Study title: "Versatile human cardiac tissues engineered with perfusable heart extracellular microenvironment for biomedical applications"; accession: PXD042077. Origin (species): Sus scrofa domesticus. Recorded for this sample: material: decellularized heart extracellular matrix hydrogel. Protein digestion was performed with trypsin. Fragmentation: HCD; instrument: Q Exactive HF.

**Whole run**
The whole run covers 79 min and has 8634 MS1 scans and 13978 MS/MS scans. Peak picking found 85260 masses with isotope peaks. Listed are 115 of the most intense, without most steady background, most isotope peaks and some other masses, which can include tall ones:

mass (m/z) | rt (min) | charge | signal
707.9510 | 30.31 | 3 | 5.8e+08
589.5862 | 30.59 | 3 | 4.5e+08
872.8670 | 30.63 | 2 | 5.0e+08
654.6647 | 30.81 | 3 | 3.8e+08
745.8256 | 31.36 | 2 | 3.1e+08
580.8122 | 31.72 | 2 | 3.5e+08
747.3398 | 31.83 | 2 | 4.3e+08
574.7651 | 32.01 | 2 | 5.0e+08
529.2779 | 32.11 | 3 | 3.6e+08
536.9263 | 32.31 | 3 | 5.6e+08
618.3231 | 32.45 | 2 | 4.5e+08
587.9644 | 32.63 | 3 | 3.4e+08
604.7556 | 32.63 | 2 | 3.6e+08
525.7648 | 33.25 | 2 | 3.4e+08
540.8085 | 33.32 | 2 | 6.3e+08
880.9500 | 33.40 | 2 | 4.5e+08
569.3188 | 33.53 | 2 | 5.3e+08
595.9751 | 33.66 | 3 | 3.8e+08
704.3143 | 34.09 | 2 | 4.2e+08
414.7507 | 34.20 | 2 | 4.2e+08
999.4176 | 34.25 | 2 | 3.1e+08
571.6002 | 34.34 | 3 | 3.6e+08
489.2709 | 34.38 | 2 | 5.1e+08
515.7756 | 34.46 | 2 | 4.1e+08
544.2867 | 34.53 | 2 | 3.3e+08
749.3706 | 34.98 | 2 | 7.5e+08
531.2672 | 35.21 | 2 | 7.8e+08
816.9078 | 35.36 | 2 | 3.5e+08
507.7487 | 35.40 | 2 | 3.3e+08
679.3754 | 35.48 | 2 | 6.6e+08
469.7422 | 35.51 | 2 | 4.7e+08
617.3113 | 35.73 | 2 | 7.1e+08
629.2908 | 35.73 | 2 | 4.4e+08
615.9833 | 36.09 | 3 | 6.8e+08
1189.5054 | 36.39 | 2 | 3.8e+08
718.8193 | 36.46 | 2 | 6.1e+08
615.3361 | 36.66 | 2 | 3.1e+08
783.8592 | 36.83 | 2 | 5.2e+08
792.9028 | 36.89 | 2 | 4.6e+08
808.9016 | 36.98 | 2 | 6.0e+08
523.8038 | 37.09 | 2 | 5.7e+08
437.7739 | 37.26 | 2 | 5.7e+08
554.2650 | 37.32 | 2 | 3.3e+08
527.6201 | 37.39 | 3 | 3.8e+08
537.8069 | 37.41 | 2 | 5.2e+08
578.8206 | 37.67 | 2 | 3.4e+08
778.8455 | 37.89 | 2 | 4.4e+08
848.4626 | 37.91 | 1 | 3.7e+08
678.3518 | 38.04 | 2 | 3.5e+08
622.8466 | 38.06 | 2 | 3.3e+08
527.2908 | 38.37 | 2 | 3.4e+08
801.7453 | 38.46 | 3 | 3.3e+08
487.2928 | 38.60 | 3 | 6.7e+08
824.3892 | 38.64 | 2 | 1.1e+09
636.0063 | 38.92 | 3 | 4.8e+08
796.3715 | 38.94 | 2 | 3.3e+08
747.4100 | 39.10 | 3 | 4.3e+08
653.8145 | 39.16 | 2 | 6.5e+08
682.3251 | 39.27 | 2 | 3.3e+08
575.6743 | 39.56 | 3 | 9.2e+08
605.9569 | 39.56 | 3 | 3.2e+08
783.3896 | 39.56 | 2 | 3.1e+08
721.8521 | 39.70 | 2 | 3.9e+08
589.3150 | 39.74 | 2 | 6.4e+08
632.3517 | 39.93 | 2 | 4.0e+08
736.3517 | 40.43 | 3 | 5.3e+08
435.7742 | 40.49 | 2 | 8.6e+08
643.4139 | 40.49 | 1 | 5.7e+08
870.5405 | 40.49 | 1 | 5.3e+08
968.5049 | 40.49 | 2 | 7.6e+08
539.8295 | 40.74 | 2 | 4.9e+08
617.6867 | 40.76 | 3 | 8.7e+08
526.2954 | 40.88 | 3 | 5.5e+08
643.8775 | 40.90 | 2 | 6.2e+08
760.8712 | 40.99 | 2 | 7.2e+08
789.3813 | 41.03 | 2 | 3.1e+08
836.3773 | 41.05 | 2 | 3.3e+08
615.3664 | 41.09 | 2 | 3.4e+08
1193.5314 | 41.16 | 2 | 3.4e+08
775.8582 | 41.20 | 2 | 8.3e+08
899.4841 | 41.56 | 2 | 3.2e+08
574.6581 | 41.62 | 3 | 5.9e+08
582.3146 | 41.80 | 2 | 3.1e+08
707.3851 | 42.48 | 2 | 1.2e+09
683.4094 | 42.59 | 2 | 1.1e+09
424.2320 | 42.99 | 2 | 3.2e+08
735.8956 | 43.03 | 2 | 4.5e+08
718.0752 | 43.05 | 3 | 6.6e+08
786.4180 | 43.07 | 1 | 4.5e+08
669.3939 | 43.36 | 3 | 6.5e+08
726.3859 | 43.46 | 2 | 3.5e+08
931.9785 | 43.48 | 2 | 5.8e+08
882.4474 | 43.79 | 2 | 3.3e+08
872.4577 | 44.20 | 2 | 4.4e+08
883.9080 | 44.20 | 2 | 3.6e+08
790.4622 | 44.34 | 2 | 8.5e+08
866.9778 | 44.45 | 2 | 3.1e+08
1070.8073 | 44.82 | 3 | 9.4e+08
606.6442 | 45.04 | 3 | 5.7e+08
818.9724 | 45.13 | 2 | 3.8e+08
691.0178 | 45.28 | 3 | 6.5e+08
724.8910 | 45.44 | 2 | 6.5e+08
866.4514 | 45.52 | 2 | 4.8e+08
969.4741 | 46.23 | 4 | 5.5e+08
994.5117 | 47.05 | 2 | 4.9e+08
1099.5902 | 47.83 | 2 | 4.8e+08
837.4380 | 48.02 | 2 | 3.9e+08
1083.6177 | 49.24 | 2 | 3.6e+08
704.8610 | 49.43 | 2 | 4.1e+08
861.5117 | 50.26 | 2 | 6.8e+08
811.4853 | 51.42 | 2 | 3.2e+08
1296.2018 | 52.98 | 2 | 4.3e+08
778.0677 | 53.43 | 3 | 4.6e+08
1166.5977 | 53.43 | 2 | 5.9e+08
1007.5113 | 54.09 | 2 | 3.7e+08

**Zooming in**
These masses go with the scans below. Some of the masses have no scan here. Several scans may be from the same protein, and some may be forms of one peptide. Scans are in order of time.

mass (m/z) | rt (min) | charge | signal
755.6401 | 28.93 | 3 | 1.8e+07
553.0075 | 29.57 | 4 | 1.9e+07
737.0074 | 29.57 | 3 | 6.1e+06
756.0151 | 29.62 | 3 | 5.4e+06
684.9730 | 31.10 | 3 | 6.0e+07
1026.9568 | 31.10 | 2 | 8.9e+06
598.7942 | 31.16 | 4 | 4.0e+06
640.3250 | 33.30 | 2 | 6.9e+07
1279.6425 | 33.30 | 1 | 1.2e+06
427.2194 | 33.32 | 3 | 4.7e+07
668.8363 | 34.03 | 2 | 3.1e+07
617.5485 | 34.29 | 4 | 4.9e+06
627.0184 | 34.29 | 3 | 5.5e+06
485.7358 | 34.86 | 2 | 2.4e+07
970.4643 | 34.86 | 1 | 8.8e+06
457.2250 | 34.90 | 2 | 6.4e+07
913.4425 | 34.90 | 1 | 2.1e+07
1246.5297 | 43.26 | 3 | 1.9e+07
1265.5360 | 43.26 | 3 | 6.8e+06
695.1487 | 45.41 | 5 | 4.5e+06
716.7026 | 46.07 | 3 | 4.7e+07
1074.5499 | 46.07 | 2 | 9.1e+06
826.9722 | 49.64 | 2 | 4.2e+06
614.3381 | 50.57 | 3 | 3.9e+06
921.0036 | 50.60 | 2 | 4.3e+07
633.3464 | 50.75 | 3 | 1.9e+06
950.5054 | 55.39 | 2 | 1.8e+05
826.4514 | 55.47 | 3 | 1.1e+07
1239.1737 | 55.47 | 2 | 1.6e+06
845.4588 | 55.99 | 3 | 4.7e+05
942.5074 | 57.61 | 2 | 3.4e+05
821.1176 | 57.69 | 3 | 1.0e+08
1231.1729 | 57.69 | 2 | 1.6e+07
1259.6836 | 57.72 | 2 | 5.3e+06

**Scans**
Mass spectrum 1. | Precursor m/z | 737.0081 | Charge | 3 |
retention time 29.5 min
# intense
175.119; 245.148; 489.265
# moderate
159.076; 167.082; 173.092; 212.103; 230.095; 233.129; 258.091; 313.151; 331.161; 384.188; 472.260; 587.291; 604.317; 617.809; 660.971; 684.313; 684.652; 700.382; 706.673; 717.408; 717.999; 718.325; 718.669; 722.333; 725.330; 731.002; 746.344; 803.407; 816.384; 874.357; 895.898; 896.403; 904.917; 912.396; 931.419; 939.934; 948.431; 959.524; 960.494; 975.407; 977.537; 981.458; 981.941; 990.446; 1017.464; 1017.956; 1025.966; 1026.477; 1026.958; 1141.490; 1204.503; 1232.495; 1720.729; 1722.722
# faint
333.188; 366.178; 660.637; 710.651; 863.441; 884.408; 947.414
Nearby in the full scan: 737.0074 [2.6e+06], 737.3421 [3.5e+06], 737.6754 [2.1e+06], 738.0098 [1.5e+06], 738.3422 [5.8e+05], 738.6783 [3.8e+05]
ID: GTATAC(cam)RPC(cam)PC(cam)PYIDASRR (confidence 99%)
Fragment ions:
y1 +R 175.12
y4++ +ASR 245.15
y5 +D 604.32
y6 +I 717.41
y8++ +PY 489.27
y10++ +PC(cam) 617.81
y12++ +PC(cam) 746.34
y15++ +AC(cam)R 939.93
y16++ +T 990.45
y16+++ 660.64
y17++ +A 1025.97
y17+++ 684.31
y18+++ +T 718.00
b2 +GT 159.08
b4 +AT 331.16
b7 +AC(cam)R 718.33
b9 +PC(cam) 975.41
b11 +PC(cam) 1232.50
b15 1720.73
b18++ +ASR 1017.96
y4-NH3 472.26
y5-NH3 587.29
y6-NH3 700.38
y7-NH3 863.44
y8-H2O 959.52
y8-NH3 960.49
y14-NH3++ 895.90
y15-NH3++ 931.42
y16-H2O++ 981.46
y16-NH3++ 981.94
y17-NH3++ 1017.46
b3-H2O 212.10
b4-H2O 313.15
b5-H2O 384.19
a9 947.41
a11 1204.50
parent-H2O+++ 731.00
TA internal 173.09
PC(cam)-CO internal 230.10
PC(cam) internal 258.09
y16+++ 13C 660.97
y14-NH3++ 13C 896.40

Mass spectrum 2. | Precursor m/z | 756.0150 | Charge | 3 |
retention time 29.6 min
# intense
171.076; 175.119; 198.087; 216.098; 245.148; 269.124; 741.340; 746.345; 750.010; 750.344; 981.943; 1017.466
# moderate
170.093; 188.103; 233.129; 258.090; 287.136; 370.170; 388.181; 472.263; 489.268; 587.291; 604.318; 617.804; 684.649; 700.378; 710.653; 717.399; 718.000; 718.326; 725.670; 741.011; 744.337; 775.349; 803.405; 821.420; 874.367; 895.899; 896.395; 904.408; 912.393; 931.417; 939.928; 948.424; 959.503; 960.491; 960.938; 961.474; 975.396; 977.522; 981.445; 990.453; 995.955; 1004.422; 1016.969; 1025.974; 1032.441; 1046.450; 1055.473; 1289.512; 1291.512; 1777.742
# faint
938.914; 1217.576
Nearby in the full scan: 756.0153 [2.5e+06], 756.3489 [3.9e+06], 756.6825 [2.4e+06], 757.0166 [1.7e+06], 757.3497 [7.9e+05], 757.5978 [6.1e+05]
Against scan 1, the neutral mass is about 57.02 Da heavier. The peaks in common include that scan's y6, y8++, y10++, y12++, y15++, y16++, y17++ and y18+++. Moved by the same mass: scan 1's b2 to 216.10, b4 to 388.18, b7 to 775.35, b9 to 1032.44, b11 to 1289.51.
ID: (cam)-GTATAC(cam)RPC(cam)PC(cam)PYIDASRR (confidence 75%)
Fragment ions:
y1 +R 175.12
y4++ +ASR 245.15
y5 +D 604.32
y6 +I 717.40
y8 +PY 977.52
y8++ 489.27
y10++ +PC(cam) 617.80
y12++ +PC(cam) 746.35
y14++ +C(cam)R 904.41
y15++ +A 939.93
y16++ +T 990.45
y17++ +A 1025.97
y18+++ +T 718.00
b2 +(cam)-GT 216.10
b3 +A 287.14
b4 +T 388.18
b7 +AC(cam)R 775.35
b9 +PC(cam) 1032.44
b11 +PC(cam) 1289.51
b15 1777.74
b18++ +ASR 1046.45
y4-NH3 472.26
y5-NH3 587.29
y6-NH3 700.38
y8-H2O 959.50
y8-NH3 960.49
y10-NH3 1217.58
y14-NH3++ 895.90
y15-NH3++ 931.42
y16-H2O++ 981.45
y16-NH3++ 981.94
y17-H2O++ 1016.97
y17-NH3++ 1017.47
b2-H2O 198.09
b3-H2O 269.12
b4-H2O 370.17
a2 188.10
parent-H2O+++ 750.01
parent-NH3+++ 750.34
PC(cam) internal 258.09
y14-NH3++ 13C 896.40

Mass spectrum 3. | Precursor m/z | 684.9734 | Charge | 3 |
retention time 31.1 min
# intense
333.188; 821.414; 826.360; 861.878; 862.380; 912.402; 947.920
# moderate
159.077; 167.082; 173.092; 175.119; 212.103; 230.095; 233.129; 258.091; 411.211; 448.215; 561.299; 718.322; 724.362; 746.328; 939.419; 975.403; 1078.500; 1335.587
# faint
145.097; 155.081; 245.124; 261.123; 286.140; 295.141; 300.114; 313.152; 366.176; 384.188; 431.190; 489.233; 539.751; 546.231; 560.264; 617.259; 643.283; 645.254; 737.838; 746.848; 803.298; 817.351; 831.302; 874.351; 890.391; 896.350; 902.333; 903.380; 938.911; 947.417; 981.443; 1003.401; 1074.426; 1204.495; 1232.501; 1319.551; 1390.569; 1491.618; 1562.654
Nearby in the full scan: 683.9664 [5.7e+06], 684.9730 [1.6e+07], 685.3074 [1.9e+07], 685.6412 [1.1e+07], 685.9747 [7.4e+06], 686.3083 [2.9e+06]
Relative to scan 1, the neutral mass is about 156.10 Da lighter. Shared peaks include scan 1's b2, b11 and y1. Shifted by that mass, divided by the ion's charge: that scan's y5 to 448.22 (y4 here), y6 to 561.30 (y5 here), y8++ to 411.21 (y7++ here), y10++ to 539.75 (y9++ here), y15++ to 861.88 (y14++ here).
ID: GTATAC(cam)RPC(cam)PC(cam)PYIDASR (confidence 99%)
Fragment ions:
y1 +R 175.12
y3 +AS 333.19
y4 +D 448.22
y5 +I 561.30
y6 +Y 724.36
y7 +P 821.41
y7++ 411.21
y8 +C(cam) 981.44
y9 +P 1078.50
y9++ 539.75
y11 +PC(cam) 1335.59
y13++ +C(cam)R 826.36
y14++ +A 861.88
y15++ +T 912.40
y16++ +A 947.92
b2 +GT 159.08
b11 1232.50
y2-NH3 245.12
y4-NH3 431.19
y12-NH3++ 737.84
y13-H2O++ 817.35
y16-H2O++ 938.91
b3-H2O 212.10
b4-H2O 313.15
b5-H2O 384.19
a11 1204.50
TA-CO internal 145.10
TA-H2O internal 155.08
TA internal 173.09
PC(cam)-CO internal 230.10
PY-CO internal 233.13
PC(cam) internal 258.09
PY internal 261.12
PYID internal 489.23
y14++ 13C 862.38
y16-H2O++ 13C 939.42

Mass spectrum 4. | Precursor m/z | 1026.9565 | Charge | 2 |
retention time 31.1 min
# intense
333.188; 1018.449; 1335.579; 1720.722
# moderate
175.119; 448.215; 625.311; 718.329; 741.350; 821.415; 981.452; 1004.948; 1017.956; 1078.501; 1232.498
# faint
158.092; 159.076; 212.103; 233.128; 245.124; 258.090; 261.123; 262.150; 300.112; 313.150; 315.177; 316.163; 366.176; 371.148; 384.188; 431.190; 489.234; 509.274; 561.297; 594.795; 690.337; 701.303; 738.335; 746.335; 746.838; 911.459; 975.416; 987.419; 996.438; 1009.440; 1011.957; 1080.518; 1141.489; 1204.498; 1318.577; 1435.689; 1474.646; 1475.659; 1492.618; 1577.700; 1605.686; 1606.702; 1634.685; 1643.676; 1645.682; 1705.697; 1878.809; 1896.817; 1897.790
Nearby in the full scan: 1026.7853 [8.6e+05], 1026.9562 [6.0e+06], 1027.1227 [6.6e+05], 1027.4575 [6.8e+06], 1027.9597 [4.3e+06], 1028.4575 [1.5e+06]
Same neutral mass as scan 3, in a different charge state and at about the same time. Recurring here: that scan's y1, y3, y4, y5, y7, y8, y9 and y11.
ID: GTATAC(cam)RPC(cam)PC(cam)PYIDASR (confidence 99%)
Fragment ions:
y1 +R 175.12
y2 +S 262.15
y3 +A 333.19
y4 +D 448.22
y5 +I 561.30
y7 +PY 821.42
y8 +C(cam) 981.45
y9 +P 1078.50
y11 +PC(cam) 1335.58
b2 +GT 159.08
b7 718.33
b9 +PC(cam) 975.42
b11 +PC(cam) 1232.50
b13 +PY 1492.62
b14 +I 1605.69
b15 +D 1720.72
b17 +AS 1878.81
y1-NH3 158.09
y2-NH3 245.12
y3-H2O 315.18
y3-NH3 316.16
y4-NH3 431.19
y12-NH3 1474.65
y13-NH3 1634.69
b3-H2O 212.10
b4-H2O 313.15
b5-H2O 384.19
b7-NH3 701.30
a7 690.34
a11 1204.50
a14 1577.70
parent-H2O++ 1017.96
parent-NH3++ 1018.45
PY-CO internal 233.13
PC(cam) internal 258.09
PY internal 261.12
PYID internal 489.23
y12-NH3 13C 1475.66
b14 13C 1606.70

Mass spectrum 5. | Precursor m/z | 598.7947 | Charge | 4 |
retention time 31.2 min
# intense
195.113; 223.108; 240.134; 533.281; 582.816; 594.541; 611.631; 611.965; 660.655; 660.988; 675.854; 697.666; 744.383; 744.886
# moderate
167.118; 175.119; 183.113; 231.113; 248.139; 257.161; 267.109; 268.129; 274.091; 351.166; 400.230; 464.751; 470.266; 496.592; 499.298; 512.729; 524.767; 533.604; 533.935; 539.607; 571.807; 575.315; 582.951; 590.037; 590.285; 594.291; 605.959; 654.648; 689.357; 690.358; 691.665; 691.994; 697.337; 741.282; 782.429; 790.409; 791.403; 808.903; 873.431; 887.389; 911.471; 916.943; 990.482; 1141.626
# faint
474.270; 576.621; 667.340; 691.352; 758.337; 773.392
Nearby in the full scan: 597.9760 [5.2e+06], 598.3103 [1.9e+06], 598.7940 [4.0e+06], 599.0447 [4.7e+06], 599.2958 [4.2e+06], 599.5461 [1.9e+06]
ID: (cam)-QVQFSEEHWVHESGRPVQR (confidence 35%)
Fragment ions:
y1 +R 175.12
y4 +PVQ 499.30
y7++ +SGR 400.23
y8++ +E 464.75
y9++ +H 533.28
y10++ +V 582.82
y11++ +W 675.85
y12++ +H 744.38
y12+++ 496.59
y13++ +E 808.90
y13+++ 539.61
y14++ +E 873.43
y15++ +S 916.94
y15+++ 611.63
y16++ +F 990.48
y16+++ 660.66
b17+++ 697.34
y7-NH3 782.43
y8-NH3 911.47
y9-NH3++ 524.77
y11-NH3++ 667.34
b2-NH3 268.13
b7-H2O 887.39
b8-H2O++ 512.73
a2 257.16
parent-H2O++++ 594.29
parent-NH3++++ 594.54
EH internal 267.11
y15+++ 13C 611.97
y16+++ 13C 660.99
y12++ 13C 744.89

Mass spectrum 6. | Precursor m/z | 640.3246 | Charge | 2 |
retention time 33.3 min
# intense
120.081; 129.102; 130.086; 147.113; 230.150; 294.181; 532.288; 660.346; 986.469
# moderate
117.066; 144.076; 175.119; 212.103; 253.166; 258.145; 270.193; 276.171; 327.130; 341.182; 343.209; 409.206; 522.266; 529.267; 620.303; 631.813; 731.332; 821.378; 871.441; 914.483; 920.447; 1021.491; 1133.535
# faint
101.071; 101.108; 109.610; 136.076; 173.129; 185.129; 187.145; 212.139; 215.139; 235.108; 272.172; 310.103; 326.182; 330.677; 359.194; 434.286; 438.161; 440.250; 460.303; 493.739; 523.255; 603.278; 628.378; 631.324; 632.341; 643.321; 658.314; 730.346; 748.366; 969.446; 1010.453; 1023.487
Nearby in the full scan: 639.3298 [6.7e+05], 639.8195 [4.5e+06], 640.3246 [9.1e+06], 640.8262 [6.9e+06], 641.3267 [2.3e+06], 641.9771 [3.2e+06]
ID: LRFDQPNDFK (confidence 99%)
Fragment ions:
y1 +K 147.11
y2 +F 294.18
y3 +D 409.21
y4 +N 523.26
y5 +P 620.30
y6 +Q 748.37
y8 +FD 1010.45
b2 +LR 270.19
b4 +FD 532.29
b5 +Q 660.35
b5++ 330.68
b7 +PN 871.44
b8 +D 986.47
b8++ 493.74
b9 +F 1133.54
y1-H2O 129.10
y1-NH3 130.09
y2-H2O 276.17
y5-NH3 603.28
y6-H2O 730.35
y6-NH3 731.33
b2-NH3 253.17
b5-NH3 643.32
b8-NH3 969.45
parent-H2O++ 631.32
parent-NH3++ 631.81
PN internal 212.10
PND internal 327.13
imm Q 101.07
imm K 101.11
imm F 120.08

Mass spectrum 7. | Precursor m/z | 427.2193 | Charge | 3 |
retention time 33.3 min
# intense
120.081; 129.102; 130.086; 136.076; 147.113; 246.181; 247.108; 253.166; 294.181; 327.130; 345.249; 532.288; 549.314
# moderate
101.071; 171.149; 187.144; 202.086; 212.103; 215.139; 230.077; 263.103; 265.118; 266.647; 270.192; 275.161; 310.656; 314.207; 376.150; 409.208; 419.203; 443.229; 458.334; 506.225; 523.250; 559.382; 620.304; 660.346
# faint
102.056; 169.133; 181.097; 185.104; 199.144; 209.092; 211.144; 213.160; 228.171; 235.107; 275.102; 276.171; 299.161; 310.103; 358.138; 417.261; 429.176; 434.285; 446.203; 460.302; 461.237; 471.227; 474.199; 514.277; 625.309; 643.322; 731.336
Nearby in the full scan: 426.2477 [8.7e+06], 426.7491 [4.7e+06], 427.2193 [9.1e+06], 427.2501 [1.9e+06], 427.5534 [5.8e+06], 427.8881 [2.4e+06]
Same neutral mass as scan 6, in a different charge state and at about the same time. Recurring here: scan 6's b2, b4, b5, y1, y2, y3, y4 and y5.
ID: LRFDQPNDFK (confidence 99%)
Fragment ions:
y1 +K 147.11
y2 +F 294.18
y3 +D 409.21
y4 +N 523.25
y5 +P 620.30
y5++ 310.66
b2 +LR 270.19
b3 +F 417.26
b4 +D 532.29
b4++ 266.65
b5 +Q 660.35
y1-H2O 129.10
y1-NH3 130.09
y2-H2O 276.17
y4-NH3 506.23
y6-NH3 731.34
b2-NH3 253.17
b4-H2O 514.28
b5-NH3 643.32
PN internal 212.10
ND internal 230.08
FD-CO internal 235.11
FD internal 263.10
PND internal 327.13
RFD internal 419.20
PNDF internal 474.20
imm Q 101.07
imm F 120.08

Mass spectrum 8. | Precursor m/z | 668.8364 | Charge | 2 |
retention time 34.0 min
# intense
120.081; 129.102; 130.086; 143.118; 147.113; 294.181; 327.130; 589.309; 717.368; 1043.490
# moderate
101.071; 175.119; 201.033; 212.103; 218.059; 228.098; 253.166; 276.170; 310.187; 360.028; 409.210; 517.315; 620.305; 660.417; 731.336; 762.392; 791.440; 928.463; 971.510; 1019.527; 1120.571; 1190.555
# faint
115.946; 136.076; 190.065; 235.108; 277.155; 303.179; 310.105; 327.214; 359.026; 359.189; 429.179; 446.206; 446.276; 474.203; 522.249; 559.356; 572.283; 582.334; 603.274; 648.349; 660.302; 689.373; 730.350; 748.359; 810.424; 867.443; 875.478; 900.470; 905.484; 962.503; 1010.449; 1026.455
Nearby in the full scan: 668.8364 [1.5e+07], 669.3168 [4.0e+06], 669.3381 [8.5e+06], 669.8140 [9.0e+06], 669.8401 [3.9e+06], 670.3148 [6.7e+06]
Compared with scan 7, the neutral mass is about 57.02 Da heavier. Recurring here: scan 7's y1, y2, y3 and y5. Shifted by that mass: scan 7's b2 to 327.21, b4 to 589.31, b5 to 717.37.
ID: (cam)-LRFDQPNDFK (confidence 70%)
Fragment ions:
y1 +K 147.11
y2 +F 294.18
y3 +D 409.21
y5 +PN 620.31
y6 +Q 748.36
y8 +FD 1010.45
b2 +(cam)-LR 327.21
b4 +FD 589.31
b5 +Q 717.37
b5++ 359.19
b7 +PN 928.46
b8 +D 1043.49
b8++ 522.25
b9 +F 1190.56
y1-H2O 129.10
y1-NH3 130.09
y2-H2O 276.17
y2-NH3 277.16
y5-NH3 603.27
y6-H2O 730.35
y6-NH3 731.34
b2-NH3 310.19
b4-NH3 572.28
b8-NH3 1026.46
a1 143.12
a5 689.37
a7 900.47
PN internal 212.10
PND internal 327.13
imm Q 101.07
imm F 120.08

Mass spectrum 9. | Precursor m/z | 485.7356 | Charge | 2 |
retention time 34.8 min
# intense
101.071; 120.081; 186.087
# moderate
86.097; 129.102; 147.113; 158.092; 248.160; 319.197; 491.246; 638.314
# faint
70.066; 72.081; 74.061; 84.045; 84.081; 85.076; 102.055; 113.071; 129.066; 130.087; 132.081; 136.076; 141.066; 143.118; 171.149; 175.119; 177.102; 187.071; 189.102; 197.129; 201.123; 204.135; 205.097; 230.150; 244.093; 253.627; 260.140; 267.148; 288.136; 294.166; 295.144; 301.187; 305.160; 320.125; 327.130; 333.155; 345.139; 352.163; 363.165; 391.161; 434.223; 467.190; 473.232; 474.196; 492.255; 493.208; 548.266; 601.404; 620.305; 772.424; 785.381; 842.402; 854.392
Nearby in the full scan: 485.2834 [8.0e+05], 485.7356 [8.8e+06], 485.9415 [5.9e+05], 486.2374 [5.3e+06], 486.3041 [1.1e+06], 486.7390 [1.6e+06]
ID: (cam)-AGFFGDATK (confidence 90%)
Fragment ions:
y1 +K 147.11
y2 +T 248.16
y3 +A 319.20
y4 +D 434.22
y5 +G 491.25
y6 +F 638.31
y7 +F 785.38
y8 +G 842.40
b1 +(cam)-A 129.07
b2 +G 186.09
b3 +F 333.16
y1-H2O 129.10
y1-NH3 130.09
y2-H2O 230.15
y3-H2O 301.19
y5-H2O 473.23
y6-H2O 620.31
a1 101.07
a2 158.09
a3 305.16
GF-CO internal 177.10
DA internal 187.07
GF internal 205.10
GDA internal 244.09
FF-CO internal 267.15
FF internal 295.14
FGD internal 320.13
GDAT internal 345.14
GFF internal 352.16
FGDA internal 391.16
FFGD internal 467.19
imm T 74.06
imm K-NH3 84.08
imm F 120.08

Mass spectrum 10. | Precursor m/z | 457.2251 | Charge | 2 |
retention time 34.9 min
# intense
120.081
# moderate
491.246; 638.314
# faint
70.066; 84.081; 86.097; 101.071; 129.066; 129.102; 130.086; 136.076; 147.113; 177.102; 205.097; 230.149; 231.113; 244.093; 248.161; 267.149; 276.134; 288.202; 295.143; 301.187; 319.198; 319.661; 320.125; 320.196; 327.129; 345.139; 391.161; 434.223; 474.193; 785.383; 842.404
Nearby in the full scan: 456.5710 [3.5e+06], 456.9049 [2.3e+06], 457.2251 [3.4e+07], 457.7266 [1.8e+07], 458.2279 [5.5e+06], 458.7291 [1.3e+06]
Against scan 9, this peptide measures about 57.02 Da lighter. Shared peaks include scan 9's y1, y2, y3, y4, y5, y6, y7 and y8. Moved by the same mass: that scan's b2 to 129.07, b3 to 276.13.
ID: AGFFGDATK (confidence 99%)
Fragment ions:
y1 +K 147.11
y2 +T 248.16
y3 +A 319.20
y4 +D 434.22
y5 +G 491.25
y6 +F 638.31
y6++ 319.66
y7 +F 785.38
y8 +G 842.40
b2 +AG 129.07
b3 +F 276.13
y1-H2O 129.10
y1-NH3 130.09
y2-H2O 230.15
y3-H2O 301.19
a2 101.07
GF-CO internal 177.10
GF internal 205.10
GDA internal 244.09
FF-CO internal 267.15
FF internal 295.14
FGD internal 320.13
GDAT internal 345.14
FGDA internal 391.16
imm K-NH3 84.08
imm F 120.08

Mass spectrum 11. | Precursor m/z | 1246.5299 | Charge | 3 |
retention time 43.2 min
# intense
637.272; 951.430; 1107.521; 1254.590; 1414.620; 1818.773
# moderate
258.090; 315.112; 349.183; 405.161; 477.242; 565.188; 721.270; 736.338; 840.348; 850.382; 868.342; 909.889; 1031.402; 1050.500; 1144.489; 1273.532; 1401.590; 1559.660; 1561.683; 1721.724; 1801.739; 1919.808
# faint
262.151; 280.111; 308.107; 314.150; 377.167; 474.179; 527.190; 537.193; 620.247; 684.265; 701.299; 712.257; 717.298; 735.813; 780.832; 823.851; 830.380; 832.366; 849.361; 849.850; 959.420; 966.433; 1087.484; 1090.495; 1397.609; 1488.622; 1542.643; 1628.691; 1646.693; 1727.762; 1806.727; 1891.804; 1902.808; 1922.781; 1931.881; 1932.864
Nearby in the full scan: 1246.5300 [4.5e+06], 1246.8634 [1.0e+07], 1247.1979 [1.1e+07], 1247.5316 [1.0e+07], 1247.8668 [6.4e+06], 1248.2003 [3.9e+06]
ID: GPC(cam)PDGHFYLEQSASC(cam)LPC(cam)FC(cam)FGVTNVC(cam)QSSR (confidence 99%)
Fragment ions:
y2 +SR 262.15
y3 +S 349.18
y4 +Q 477.24
y5 +C(cam) 637.27
y6 +V 736.34
y7 +N 850.38
y8 +T 951.43
y9 +V 1050.50
y10 +G 1107.52
y11 +F 1254.59
y12 +C(cam) 1414.62
y13 +F 1561.68
y14 +C(cam) 1721.72
y15 +P 1818.77
y15++ 909.89
y16++ +L 966.43
b3 +GPC(cam) 315.11
b5 +PD 527.19
b7 +GH 721.27
b8 +F 868.34
b9 +Y 1031.40
b10 +L 1144.49
b11 +E 1273.53
b12 +Q 1401.59
b12++ 701.30
b13 +S 1488.62
b14 +A 1559.66
b15 +S 1646.69
b15++ 823.85
b16 +C(cam) 1806.73
b17 +L 1919.81
y5-NH3 620.25
y7-H2O 832.37
y10-NH3 1090.50
y15-NH3 1801.74
b13-H2O++ 735.81
b14-NH3 1542.64
b15-H2O 1628.69
a8 840.35
a17 1891.80
PC(cam) internal 258.09
C(cam)F-CO internal 280.11
C(cam)F internal 308.11
PC(cam)F internal 405.16
PC(cam)FC(cam) internal 565.19
PC(cam)FC(cam)F internal 712.26
PDGHFY internal 717.30

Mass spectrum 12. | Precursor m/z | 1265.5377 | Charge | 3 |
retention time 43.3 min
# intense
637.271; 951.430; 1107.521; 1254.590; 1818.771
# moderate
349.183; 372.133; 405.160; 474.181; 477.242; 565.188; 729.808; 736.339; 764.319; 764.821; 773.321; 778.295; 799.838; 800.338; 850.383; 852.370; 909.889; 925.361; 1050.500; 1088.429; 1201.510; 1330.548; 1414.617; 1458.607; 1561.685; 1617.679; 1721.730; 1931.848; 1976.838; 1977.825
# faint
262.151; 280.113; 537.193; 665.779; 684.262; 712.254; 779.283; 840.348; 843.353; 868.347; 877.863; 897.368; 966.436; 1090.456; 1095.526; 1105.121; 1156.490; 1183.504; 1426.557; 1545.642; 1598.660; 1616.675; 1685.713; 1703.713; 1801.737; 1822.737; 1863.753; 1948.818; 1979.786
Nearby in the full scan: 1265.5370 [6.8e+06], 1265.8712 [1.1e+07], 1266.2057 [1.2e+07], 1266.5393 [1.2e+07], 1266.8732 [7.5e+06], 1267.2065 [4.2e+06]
ID: (cam)-GPC(cam)PDGHFYLEQSASC(cam)LPC(cam)FC(cam)FGVTNVC(cam)QSSR (confidence 40%); or GPC(cam)PDGH(cam)FYLEQSASC(cam)LPC(cam)FC(cam)FGVTNVC(cam)QSSR (confidence 5%)
Fragment ions (top candidate):
y2 +SR 262.15
y3 +S 349.18
y4 +Q 477.24
y5 +C(cam) 637.27
y6 +V 736.34
y7 +N 850.38
y8 +T 951.43
y9 +V 1050.50
y10 +G 1107.52
y11 +F 1254.59
y12 +C(cam) 1414.62
y13 +F 1561.69
y14 +C(cam) 1721.73
y15 +P 1818.77
y15++ 909.89
y16 +L 1931.85
y16++ 966.44
b3 +(cam)-GPC(cam) 372.13
b7 778.30
b8 +F 925.36
b9 +Y 1088.43
b10 +L 1201.51
b11 +E 1330.55
b11++ 665.78
b12 +Q 1458.61
b12++ 729.81
b13 +S 1545.64
b13++ 773.32
b14 +A 1616.68
b15 +S 1703.71
b16 +C(cam) 1863.75
b17 +L 1976.84
y15-NH3 1801.74
b10-H2O 1183.50
b13-H2O++ 764.32
b14-H2O 1598.66
b14-H2O++ 799.84
b14-NH3++ 800.34
b15-H2O 1685.71
b15-H2O++ 843.35
a8 897.37
a17 1948.82
PC(cam)F internal 405.16
PC(cam)FC(cam) internal 565.19
PC(cam)FC(cam)F internal 712.25
b13-H2O++ 13C 764.82
b14 13C 1617.68
b17 13C 1977.83

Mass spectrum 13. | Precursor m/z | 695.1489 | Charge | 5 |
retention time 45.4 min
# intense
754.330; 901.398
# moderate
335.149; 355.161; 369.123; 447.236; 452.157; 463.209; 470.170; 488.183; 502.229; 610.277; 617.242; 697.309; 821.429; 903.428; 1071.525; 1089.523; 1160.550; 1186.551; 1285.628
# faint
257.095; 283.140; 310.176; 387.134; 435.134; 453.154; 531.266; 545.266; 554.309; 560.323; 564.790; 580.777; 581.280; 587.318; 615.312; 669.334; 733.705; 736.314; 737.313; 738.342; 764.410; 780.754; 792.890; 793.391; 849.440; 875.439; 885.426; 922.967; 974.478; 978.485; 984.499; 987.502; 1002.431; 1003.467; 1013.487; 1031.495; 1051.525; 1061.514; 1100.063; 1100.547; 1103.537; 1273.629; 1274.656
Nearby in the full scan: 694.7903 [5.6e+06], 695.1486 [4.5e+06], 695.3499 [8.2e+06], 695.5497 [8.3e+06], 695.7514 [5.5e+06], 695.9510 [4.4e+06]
ID: (cam)-FLVHDSFWALPEQFLGNKVDSYGGFLHYK (confidence 55%); or FLVH(cam)DSFWALPEQFLGNKVDSYGGFLHYK (confidence 20%)
Fragment ions (top candidate):
y2 +YK 310.18
y3 +H 447.24
y4 +L 560.32
y6 +GF 764.41
y7 +G 821.43
y8 +Y 984.50
y9 +S 1071.53
y10 +D 1186.55
y11 +V 1285.63
y14++ +GNK 792.89
y15++ +L 849.44
y16++ +F 922.97
y18++ +EQ 1051.53
y19++ +P 1100.06
y19+++ 733.71
b4 554.31
b5 +D 669.33
b7 +SF 903.43
b8 +W 1089.52
b8++ 545.27
b9 +A 1160.55
b9++ 580.78
b10 +L 1273.63
y17-NH3++ 978.49
b7-H2O 885.43
a7 875.44
a8 1061.51
PEQ internal 355.16
PEQF internal 502.23
PEQFL internal 615.31
b9++ 13C 581.28
y14++ 13C 793.39

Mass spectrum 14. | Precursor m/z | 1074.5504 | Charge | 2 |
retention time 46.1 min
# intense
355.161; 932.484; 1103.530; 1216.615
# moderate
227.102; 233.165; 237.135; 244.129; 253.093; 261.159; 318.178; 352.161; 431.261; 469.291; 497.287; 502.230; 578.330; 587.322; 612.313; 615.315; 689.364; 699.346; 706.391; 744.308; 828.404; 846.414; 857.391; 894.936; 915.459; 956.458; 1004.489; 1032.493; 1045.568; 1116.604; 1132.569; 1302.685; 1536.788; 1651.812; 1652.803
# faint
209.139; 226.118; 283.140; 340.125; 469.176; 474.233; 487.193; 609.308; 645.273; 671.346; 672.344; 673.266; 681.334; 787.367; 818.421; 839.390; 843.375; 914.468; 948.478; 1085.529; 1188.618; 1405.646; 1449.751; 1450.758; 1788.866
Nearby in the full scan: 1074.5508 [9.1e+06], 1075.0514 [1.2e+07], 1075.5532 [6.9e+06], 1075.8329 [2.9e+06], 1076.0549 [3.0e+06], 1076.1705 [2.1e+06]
ID: FLVHDSFWALPEQFLGNK (confidence 99%)
Fragment ions:
y3 +GNK 318.18
y4 +L 431.26
y5 +F 578.33
y6 +Q 706.39
y8 +PE 932.48
y9 +L 1045.57
y10 +A 1116.60
y11 +W 1302.69
y12 +F 1449.75
y13 +S 1536.79
y14 +D 1651.81
y15 +H 1788.87
y15++ 894.94
b2 +FL 261.16
b4 +VH 497.29
b5 +D 612.31
b6 +S 699.35
b7 +F 846.41
b8 +W 1032.49
b9 +A 1103.53
b10 +L 1216.62
y2-NH3 244.13
y6-NH3 689.36
y8-H2O 914.47
y8-NH3 915.46
b6-H2O 681.33
b7-H2O 828.40
b9-H2O 1085.53
a2 233.17
a4 469.29
a6 671.35
a7 818.42
a10 1188.62
VH-CO internal 209.14
PE internal 227.10
VH internal 237.14
HD internal 253.09
HDS internal 340.13
VHD internal 352.16
PEQ internal 355.16
HDSF internal 487.19
PEQF internal 502.23
PEQFL internal 615.32
y12 13C 1450.76
y14 13C 1652.80

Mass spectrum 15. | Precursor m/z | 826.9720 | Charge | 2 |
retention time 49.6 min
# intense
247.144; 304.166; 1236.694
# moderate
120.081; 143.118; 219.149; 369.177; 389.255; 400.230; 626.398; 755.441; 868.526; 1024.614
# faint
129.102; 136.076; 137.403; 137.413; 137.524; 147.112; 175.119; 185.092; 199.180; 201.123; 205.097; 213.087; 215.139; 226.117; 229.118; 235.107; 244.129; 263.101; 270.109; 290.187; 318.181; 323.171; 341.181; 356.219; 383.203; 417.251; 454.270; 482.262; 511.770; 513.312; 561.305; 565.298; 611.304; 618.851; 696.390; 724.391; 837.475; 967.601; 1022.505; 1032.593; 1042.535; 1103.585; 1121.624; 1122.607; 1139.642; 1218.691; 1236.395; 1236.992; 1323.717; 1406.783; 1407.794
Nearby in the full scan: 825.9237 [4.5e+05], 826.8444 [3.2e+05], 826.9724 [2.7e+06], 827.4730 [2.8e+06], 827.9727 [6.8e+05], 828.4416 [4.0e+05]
ID: VFGIPDGVLELIPQR (confidence 99%)
Fragment ions:
y1 +R 175.12
y3 +PQ 400.23
y4 +I 513.31
y5 +L 626.40
y6 +E 755.44
y7 +L 868.53
y8 +V 967.60
y9 +G 1024.61
y10 +D 1139.64
y11 +P 1236.69
y11++ 618.85
b2 +VF 247.14
b3 +G 304.17
b4 +I 417.25
y3-NH3 383.20
y10-H2O 1121.62
y11-H2O 1218.69
a2 219.15
a4 389.26
PD-CO internal 185.09
FG internal 205.10
PD internal 213.09
PQ internal 226.12
PDG internal 270.11
FGI internal 318.18
LEL internal 356.22
PDGV internal 369.18
PDGVL internal 482.26
PDGVLE internal 611.30
imm F 120.08

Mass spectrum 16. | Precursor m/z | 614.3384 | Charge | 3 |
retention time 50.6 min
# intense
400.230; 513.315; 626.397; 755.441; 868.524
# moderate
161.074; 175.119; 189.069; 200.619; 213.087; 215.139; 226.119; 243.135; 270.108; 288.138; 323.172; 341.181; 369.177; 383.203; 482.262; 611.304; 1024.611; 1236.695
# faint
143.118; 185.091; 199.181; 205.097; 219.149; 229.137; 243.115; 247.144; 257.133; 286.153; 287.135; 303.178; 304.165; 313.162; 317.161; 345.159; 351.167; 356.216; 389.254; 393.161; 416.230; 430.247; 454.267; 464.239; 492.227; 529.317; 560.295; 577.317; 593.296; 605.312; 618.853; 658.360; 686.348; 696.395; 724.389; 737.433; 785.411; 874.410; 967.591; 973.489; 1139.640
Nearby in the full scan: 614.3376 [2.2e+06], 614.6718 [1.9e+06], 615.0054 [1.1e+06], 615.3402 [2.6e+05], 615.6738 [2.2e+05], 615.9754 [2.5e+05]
Against scan 15, this peptide measures about 188.06 Da heavier. The peaks in common include that scan's y5, y6, y7, y8, y9, y10, y11 and y11++. Shifted by that mass: that scan's b3 to 492.23 (b5 here), b4 to 605.31 (b6 here).
ID: GMVFGIPDGVLELIPQR (confidence 99%)
Fragment ions:
y1 +R 175.12
y2 +Q 303.18
y3 +P 400.23
y3++ 200.62
y4 +I 513.32
y5 +L 626.40
y6 +E 755.44
y7 +L 868.52
y8 +V 967.59
y9 +G 1024.61
y10 +D 1139.64
y11 +P 1236.70
y11++ 618.85
b2 +GM 189.07
b3 +V 288.14
b5 +FG 492.23
b6 +I 605.31
b9 +PDG 874.41
b10 +V 973.49
y2-NH3 286.15
y3-NH3 383.20
y6-H2O 737.43
a2 161.07
a6 577.32
PD-CO internal 185.09
FG internal 205.10
PD internal 213.09
LE-CO internal 215.14
VF-CO internal 219.15
PQ internal 226.12
LE internal 243.14
VF internal 247.14
PDG internal 270.11
VFG internal 304.17
LEL internal 356.22
PDGV internal 369.18
PDGVL internal 482.26
PDGVLE internal 611.30

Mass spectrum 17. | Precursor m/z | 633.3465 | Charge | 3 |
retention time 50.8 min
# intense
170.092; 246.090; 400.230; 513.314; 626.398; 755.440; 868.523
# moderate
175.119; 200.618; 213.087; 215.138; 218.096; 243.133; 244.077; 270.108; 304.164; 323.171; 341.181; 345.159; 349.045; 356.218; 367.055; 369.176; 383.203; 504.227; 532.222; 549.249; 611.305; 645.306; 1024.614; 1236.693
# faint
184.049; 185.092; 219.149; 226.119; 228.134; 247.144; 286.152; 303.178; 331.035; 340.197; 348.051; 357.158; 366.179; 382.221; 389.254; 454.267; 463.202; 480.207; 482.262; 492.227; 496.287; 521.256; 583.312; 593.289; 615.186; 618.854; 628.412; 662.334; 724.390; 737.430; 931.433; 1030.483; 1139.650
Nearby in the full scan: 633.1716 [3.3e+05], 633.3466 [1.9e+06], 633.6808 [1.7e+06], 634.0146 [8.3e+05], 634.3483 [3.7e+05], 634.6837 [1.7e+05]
Compared with scan 16, the neutral mass is about 57.02 Da heavier. The peaks in common include scan 16's y4, y5, y6, y7, y9, y10, y11 and y11++. Moved by the same mass: scan 16's b2 to 246.09, b3 to 345.16, b5 to 549.25, b6 to 662.33, b9 to 931.43.
ID: (cam)-GMVFGIPDGVLELIPQR (confidence 70%)
Fragment ions:
y1 +R 175.12
y2 +Q 303.18
y3 +P 400.23
y3++ 200.62
y4 +I 513.31
y5 +L 626.40
y6 +E 755.44
y7 +L 868.52
y9 +GV 1024.61
y10 +D 1139.65
y11 +P 1236.69
y11++ 618.85
b2 +(cam)-GM 246.09
b3 +V 345.16
b4 +F 492.23
b5 +G 549.25
b6 +I 662.33
b9 +PDG 931.43
y2-NH3 286.15
y3-H2O 382.22
y3-NH3 383.20
y4-NH3 496.29
y6-H2O 737.43
a2 218.10
a5 521.26
PD-CO internal 185.09
PD internal 213.09
LE-CO internal 215.14
VF-CO internal 219.15
PQ internal 226.12
LE internal 243.13
VF internal 247.14
PDG internal 270.11
VFG internal 304.16
LEL internal 356.22
PDGV internal 369.18
PDGVL internal 482.26
PDGVLE internal 611.31

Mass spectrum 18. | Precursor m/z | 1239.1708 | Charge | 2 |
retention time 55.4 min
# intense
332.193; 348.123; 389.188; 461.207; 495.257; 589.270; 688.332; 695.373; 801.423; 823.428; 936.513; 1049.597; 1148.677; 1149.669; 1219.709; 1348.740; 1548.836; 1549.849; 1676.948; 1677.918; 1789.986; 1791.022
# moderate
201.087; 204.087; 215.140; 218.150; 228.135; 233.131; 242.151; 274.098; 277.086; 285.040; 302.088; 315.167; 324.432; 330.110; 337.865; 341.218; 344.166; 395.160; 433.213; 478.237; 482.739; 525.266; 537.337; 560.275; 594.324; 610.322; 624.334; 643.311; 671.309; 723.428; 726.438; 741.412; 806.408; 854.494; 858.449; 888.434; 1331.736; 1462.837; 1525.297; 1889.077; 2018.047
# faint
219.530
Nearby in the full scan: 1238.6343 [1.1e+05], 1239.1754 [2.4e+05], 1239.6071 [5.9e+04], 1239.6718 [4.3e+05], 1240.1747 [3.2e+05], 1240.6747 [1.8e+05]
ID: AEM(ox)LQVLQSLEAVLIQTVYNAK (confidence 99%)
Fragment ions:
y2 +AK 218.15
y3 +N 332.19
y4 +Y 495.26
y5 +V 594.32
y6 +T 695.37
y7 +Q 823.43
y8 +I 936.51
y9 +L 1049.60
y10 +V 1148.68
y11 +A 1219.71
y12 +E 1348.74
y14 +SL 1548.84
y15 +Q 1676.95
y16 +L 1789.99
y17 +V 1889.08
b2 +AE 201.09
b3 +M(ox) 348.12
b4 +L 461.21
b5 +Q 589.27
b6 +V 688.33
b7 +L 801.42
y3-NH3 315.17
y4-NH3 478.24
y7-NH3 806.41
y12-NH3 1331.74
b3-H2O 330.11
b5-CH4SO 525.27
b6-CH4SO 624.33
b6-NH3 671.31
a4 433.21
QV internal 228.14
LQ internal 242.15
EM(ox) internal 277.09
LQV internal 341.22
M(ox)LQ internal 389.19
y14 13C 1549.85

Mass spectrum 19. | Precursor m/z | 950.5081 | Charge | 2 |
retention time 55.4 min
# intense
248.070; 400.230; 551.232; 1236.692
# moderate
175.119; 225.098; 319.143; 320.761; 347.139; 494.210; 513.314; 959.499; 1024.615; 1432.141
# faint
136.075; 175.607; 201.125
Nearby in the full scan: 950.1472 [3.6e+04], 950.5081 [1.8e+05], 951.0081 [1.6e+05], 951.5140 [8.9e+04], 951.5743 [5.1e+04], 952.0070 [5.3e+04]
Against scan 16, the neutral mass is about 59.01 Da heavier. Shared peaks include that scan's y1, y3, y4, y9 and y11. Shifted by that mass: that scan's b3 to 347.14, b5 to 551.23.
ID: (carb)-GM(ox)VFGIPDGVLELIPQR (confidence 90%)
Fragment ions:
y1 +R 175.12
y3 +PQ 400.23
y4 +I 513.31
y9 1024.62
y11 +PD 1236.69
b2 +(carb)-GM(ox) 248.07
b3 +V 347.14
b4 +F 494.21
b5 +G 551.23
a3 319.14

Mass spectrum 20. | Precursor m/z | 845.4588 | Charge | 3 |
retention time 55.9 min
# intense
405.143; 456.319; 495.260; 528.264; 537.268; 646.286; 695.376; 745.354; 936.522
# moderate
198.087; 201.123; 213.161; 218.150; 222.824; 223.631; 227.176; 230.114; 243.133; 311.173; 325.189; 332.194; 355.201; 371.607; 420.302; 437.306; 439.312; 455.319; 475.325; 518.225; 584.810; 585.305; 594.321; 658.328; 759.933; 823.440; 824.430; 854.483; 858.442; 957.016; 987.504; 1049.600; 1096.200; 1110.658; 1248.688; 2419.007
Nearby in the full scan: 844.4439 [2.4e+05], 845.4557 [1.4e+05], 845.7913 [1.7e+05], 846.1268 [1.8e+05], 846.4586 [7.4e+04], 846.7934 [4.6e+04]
Relative to scan 18, this peptide measures about 57.03 Da heavier. Recurring here: that scan's y2, y3, y4, y5, y6, y7, y8 and y9. Shifted by that mass: scan 18's b3 to 405.14, b4 to 518.23, b5 to 646.29, b6 to 745.35, b7 to 858.44.
ID: (cam)-AEM(ox)LQVLQSLEAVLIQTVYNAK (confidence 75%)
Fragment ions:
y2 +AK 218.15
y3 +N 332.19
y4 +Y 495.26
y5 +V 594.32
y6 +T 695.38
y7 +Q 823.44
y8 +I 936.52
y9 +L 1049.60
b3 +(cam)-AEM(ox) 405.14
b4 +L 518.23
b5 +Q 646.29
b6 +V 745.35
b7 +L 858.44
y2-NH3 201.12
a2 230.11
VL internal 213.16
LI internal 227.18
LE internal 243.13

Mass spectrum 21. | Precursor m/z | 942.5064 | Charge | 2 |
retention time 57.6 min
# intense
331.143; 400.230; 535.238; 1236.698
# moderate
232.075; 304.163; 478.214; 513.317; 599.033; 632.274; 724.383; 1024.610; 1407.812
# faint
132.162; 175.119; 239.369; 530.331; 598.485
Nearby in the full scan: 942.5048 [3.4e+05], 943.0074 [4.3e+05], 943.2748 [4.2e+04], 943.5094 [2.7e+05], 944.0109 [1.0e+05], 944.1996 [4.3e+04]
Relative to scan 19, the neutral mass is about 16.00 Da lighter. Shared peaks include that scan's y1, y3, y4, y9 and y11. Shifted by that mass: that scan's b3 to 331.14, b4 to 478.21, b5 to 535.24.
ID: (carb)-GMVFGIPDGVLELIPQR (confidence 90%)
Fragment ions:
y1 +R 175.12
y3 +PQ 400.23
y4 +I 513.32
y9 1024.61
y11 +PD 1236.70
b2 +(carb)-GM 232.08
b3 +V 331.14
b4 +F 478.21
b5 +G 535.24

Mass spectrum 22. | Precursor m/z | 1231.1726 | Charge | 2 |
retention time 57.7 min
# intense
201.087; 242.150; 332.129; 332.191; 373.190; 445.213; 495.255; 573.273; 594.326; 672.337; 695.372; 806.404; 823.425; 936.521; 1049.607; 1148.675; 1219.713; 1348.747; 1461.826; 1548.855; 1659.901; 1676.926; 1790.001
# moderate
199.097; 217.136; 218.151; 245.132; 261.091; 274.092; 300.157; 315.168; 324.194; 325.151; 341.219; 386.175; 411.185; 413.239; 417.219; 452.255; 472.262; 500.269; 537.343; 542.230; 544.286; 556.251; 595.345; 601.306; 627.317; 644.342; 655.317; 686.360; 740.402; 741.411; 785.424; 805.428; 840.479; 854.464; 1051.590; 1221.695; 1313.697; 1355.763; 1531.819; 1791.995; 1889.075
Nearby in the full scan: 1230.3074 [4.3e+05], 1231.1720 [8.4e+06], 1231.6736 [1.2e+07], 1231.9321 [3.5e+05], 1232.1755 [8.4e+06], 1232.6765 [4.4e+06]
Against scan 18, this peptide measures about 16.00 Da lighter. Shared peaks include scan 18's y9, y10, y11, y12, y14, y15, y16 and y17. Shifted by that mass: that scan's b3 to 332.13, b4 to 445.21, b5 to 573.27, b6 to 672.34, b7 to 785.42.
ID: AEMLQVLQSLEAVLIQTVYNAK (confidence 99%)
Fragment ions:
y2 +AK 218.15
y3 +N 332.19
y4 +Y 495.26
y5 +V 594.33
y6 +T 695.37
y7 +Q 823.43
y8 +I 936.52
y9 +L 1049.61
y10 +V 1148.68
y11 +A 1219.71
y12 +E 1348.75
y13 +L 1461.83
y14 +S 1548.86
y15 +Q 1676.93
y16 +L 1790.00
y17 +V 1889.08
b2 +AE 201.09
b3 +M 332.13
b4 +L 445.21
b5 +Q 573.27
b6 +V 672.34
b7 +L 785.42
b12 1313.70
y3-NH3 315.17
y7-H2O 805.43
y7-NH3 806.40
y14-NH3 1531.82
y15-NH3 1659.90
b5-NH3 556.25
b6-NH3 655.32
a4 417.22
a6 644.34
ML-CO internal 217.14
LQ internal 242.15
ML internal 245.13
EM internal 261.09
EAV internal 300.16
LQV internal 341.22
MLQ internal 373.19
LEAV internal 413.24
MLQV internal 472.26

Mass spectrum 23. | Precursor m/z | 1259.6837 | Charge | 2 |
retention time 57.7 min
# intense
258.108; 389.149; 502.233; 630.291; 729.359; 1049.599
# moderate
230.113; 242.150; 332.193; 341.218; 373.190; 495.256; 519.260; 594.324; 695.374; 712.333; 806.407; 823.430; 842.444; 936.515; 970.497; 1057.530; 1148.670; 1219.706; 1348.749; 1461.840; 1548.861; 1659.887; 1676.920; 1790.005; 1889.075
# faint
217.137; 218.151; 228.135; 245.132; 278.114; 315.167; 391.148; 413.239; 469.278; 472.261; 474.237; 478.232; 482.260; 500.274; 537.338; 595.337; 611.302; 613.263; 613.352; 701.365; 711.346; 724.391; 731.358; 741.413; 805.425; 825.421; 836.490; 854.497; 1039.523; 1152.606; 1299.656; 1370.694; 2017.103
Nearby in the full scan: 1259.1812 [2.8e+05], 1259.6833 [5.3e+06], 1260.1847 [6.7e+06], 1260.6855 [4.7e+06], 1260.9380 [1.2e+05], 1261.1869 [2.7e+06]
Compared with scan 22, the neutral mass is about 57.02 Da heavier. Shared peaks include scan 22's y10, y11, y12, y13, y14, y15, y16 and y17. Shifted by that mass: that scan's b2 to 258.11, b3 to 389.15, b4 to 502.23, b5 to 630.29, b6 to 729.36.
ID: (cam)-AEMLQVLQSLEAVLIQTVYNAK (confidence 75%)
Fragment ions:
y2 +AK 218.15
y3 +N 332.19
y4 +Y 495.26
y5 +V 594.32
y6 +T 695.37
y7 +Q 823.43
y8 +I 936.52
y9 +L 1049.60
y10 +V 1148.67
y11 +A 1219.71
y12 +E 1348.75
y13 +L 1461.84
y14 +S 1548.86
y15 +Q 1676.92
y16 +L 1790.01
y17 +V 1889.08
b2 +(cam)-AE 258.11
b3 +M 389.15
b4 +L 502.23
b5 +Q 630.29
b6 +V 729.36
b7 +L 842.44
b8 +Q 970.50
b9 +S 1057.53
b11 +LE 1299.66
b12 +A 1370.69
y3-NH3 315.17
y4-NH3 478.23
y7-H2O 805.43
y7-NH3 806.41
y15-NH3 1659.89
b5-NH3 613.26
b6-H2O 711.35
b6-NH3 712.33
b7-NH3 825.42
b9-H2O 1039.52
b10-H2O 1152.61
a2 230.11
a4 474.24
a6 701.37
ML-CO internal 217.14
QV internal 228.14
LQ internal 242.15
ML internal 245.13
YN internal 278.11
LQV internal 341.22
MLQ internal 373.19
LEAV internal 413.24
QVLQ internal 469.28
MLQV internal 472.26

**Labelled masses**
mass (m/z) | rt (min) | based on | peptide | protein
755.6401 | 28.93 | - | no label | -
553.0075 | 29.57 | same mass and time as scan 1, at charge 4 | GTATAC(cam)RPC(cam)PC(cam)PYIDASRR | Basement membrane-specific heparan sulfate proteoglycan core protein (A0A481BCW8)
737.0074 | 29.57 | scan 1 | GTATAC(cam)RPC(cam)PC(cam)PYIDASRR | Basement membrane-specific heparan sulfate proteoglycan core protein (A0A481BCW8)
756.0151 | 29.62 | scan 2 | (cam)-GTATAC(cam)RPC(cam)PC(cam)PYIDASRR (uncertain) | Basement membrane-specific heparan sulfate proteoglycan core protein (A0A481BCW8), if the peptide is right
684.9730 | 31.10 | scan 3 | GTATAC(cam)RPC(cam)PC(cam)PYIDASR | Basement membrane-specific heparan sulfate proteoglycan core protein (A0A481BCW8)
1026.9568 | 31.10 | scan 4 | GTATAC(cam)RPC(cam)PC(cam)PYIDASR | Basement membrane-specific heparan sulfate proteoglycan core protein (A0A481BCW8)
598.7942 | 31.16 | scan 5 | (cam)-QVQFSEEHWVHESGRPVQR (only a guess) | Basement membrane-specific heparan sulfate proteoglycan core protein (A0A481BCW8), if the peptide is right
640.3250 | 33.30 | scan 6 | LRFDQPNDFK | Basement membrane-specific heparan sulfate proteoglycan core protein (A0A481BCW8)
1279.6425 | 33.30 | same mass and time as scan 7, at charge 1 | LRFDQPNDFK | Basement membrane-specific heparan sulfate proteoglycan core protein (A0A481BCW8)
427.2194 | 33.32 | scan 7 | LRFDQPNDFK | Basement membrane-specific heparan sulfate proteoglycan core protein (A0A481BCW8)
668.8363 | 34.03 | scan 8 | (cam)-LRFDQPNDFK (uncertain) | Basement membrane-specific heparan sulfate proteoglycan core protein (A0A481BCW8), if the peptide is right
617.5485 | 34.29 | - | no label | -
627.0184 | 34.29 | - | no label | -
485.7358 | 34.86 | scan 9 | (cam)-AGFFGDATK | Basement membrane-specific heparan sulfate proteoglycan core protein (A0A481BCW8)
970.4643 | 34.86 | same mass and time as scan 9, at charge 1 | (cam)-AGFFGDATK | Basement membrane-specific heparan sulfate proteoglycan core protein (A0A481BCW8)
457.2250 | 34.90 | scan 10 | AGFFGDATK | Basement membrane-specific heparan sulfate proteoglycan core protein (A0A481BCW8)
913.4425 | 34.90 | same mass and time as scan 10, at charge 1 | AGFFGDATK | Basement membrane-specific heparan sulfate proteoglycan core protein (A0A481BCW8)
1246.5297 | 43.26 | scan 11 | GPC(cam)PDGHFYLEQSASC(cam)LPC(cam)FC(cam)FGVTNVC(cam)QSSR | Basement membrane-specific heparan sulfate proteoglycan core protein (A0A481BCW8)
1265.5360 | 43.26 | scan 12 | (cam)-GPC(cam)PDGHFYLEQSASC(cam)LPC(cam)FC(cam)FGVTNVC(cam)QSSR (only a guess) | Basement membrane-specific heparan sulfate proteoglycan core protein (A0A481BCW8), if the peptide is right
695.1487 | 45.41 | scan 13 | (cam)-FLVHDSFWALPEQFLGNKVDSYGGFLHYK (uncertain) | Basement membrane-specific heparan sulfate proteoglycan core protein (A0A481BCW8), if the peptide is right
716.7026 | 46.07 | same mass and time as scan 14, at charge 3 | FLVHDSFWALPEQFLGNK | Basement membrane-specific heparan sulfate proteoglycan core protein (A0A481BCW8)
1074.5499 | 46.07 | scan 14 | FLVHDSFWALPEQFLGNK | Basement membrane-specific heparan sulfate proteoglycan core protein (A0A481BCW8)
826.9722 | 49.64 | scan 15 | VFGIPDGVLELIPQR | Basement membrane-specific heparan sulfate proteoglycan core protein (A0A481BCW8)
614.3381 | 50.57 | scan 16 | GMVFGIPDGVLELIPQR | Basement membrane-specific heparan sulfate proteoglycan core protein (A0A481BCW8)
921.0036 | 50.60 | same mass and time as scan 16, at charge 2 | GMVFGIPDGVLELIPQR | Basement membrane-specific heparan sulfate proteoglycan core protein (A0A481BCW8)
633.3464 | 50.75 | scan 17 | (cam)-GMVFGIPDGVLELIPQR (uncertain) | Basement membrane-specific heparan sulfate proteoglycan core protein (A0A481BCW8), if the peptide is right
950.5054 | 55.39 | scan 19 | (carb)-GM(ox)VFGIPDGVLELIPQR | Basement membrane-specific heparan sulfate proteoglycan core protein (A0A481BCW8)
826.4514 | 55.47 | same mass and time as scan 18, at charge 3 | AEM(ox)LQVLQSLEAVLIQTVYNAK | Basement membrane-specific heparan sulfate proteoglycan core protein (A0A481BCW8)
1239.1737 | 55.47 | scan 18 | AEM(ox)LQVLQSLEAVLIQTVYNAK | Basement membrane-specific heparan sulfate proteoglycan core protein (A0A481BCW8)
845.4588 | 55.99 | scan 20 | (cam)-AEM(ox)LQVLQSLEAVLIQTVYNAK (uncertain) | Basement membrane-specific heparan sulfate proteoglycan core protein (A0A481BCW8), if the peptide is right
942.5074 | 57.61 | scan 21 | (carb)-GMVFGIPDGVLELIPQR | Basement membrane-specific heparan sulfate proteoglycan core protein (A0A481BCW8)
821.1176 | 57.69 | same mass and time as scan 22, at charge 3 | AEMLQVLQSLEAVLIQTVYNAK | Basement membrane-specific heparan sulfate proteoglycan core protein (A0A481BCW8)
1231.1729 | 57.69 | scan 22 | AEMLQVLQSLEAVLIQTVYNAK | Basement membrane-specific heparan sulfate proteoglycan core protein (A0A481BCW8)
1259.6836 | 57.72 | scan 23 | (cam)-AEMLQVLQSLEAVLIQTVYNAK (uncertain) | Basement membrane-specific heparan sulfate proteoglycan core protein (A0A481BCW8), if the peptide is right

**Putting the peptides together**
- Scans 1, 3, 4, 6, 7, 9, 10, 11, 14, 15, 16, 18, 19, 21 and 22: 9 peptides of Basement membrane-specific heparan sulfate proteoglycan core protein (A0A481BCW8). These scans cover residues 489-537, 545-554, 592-609, 683-704 and 800-827 of its 4403 residues. Scans 2, 5, 8, 12, 13, 17, 20 and 23 may belong here too.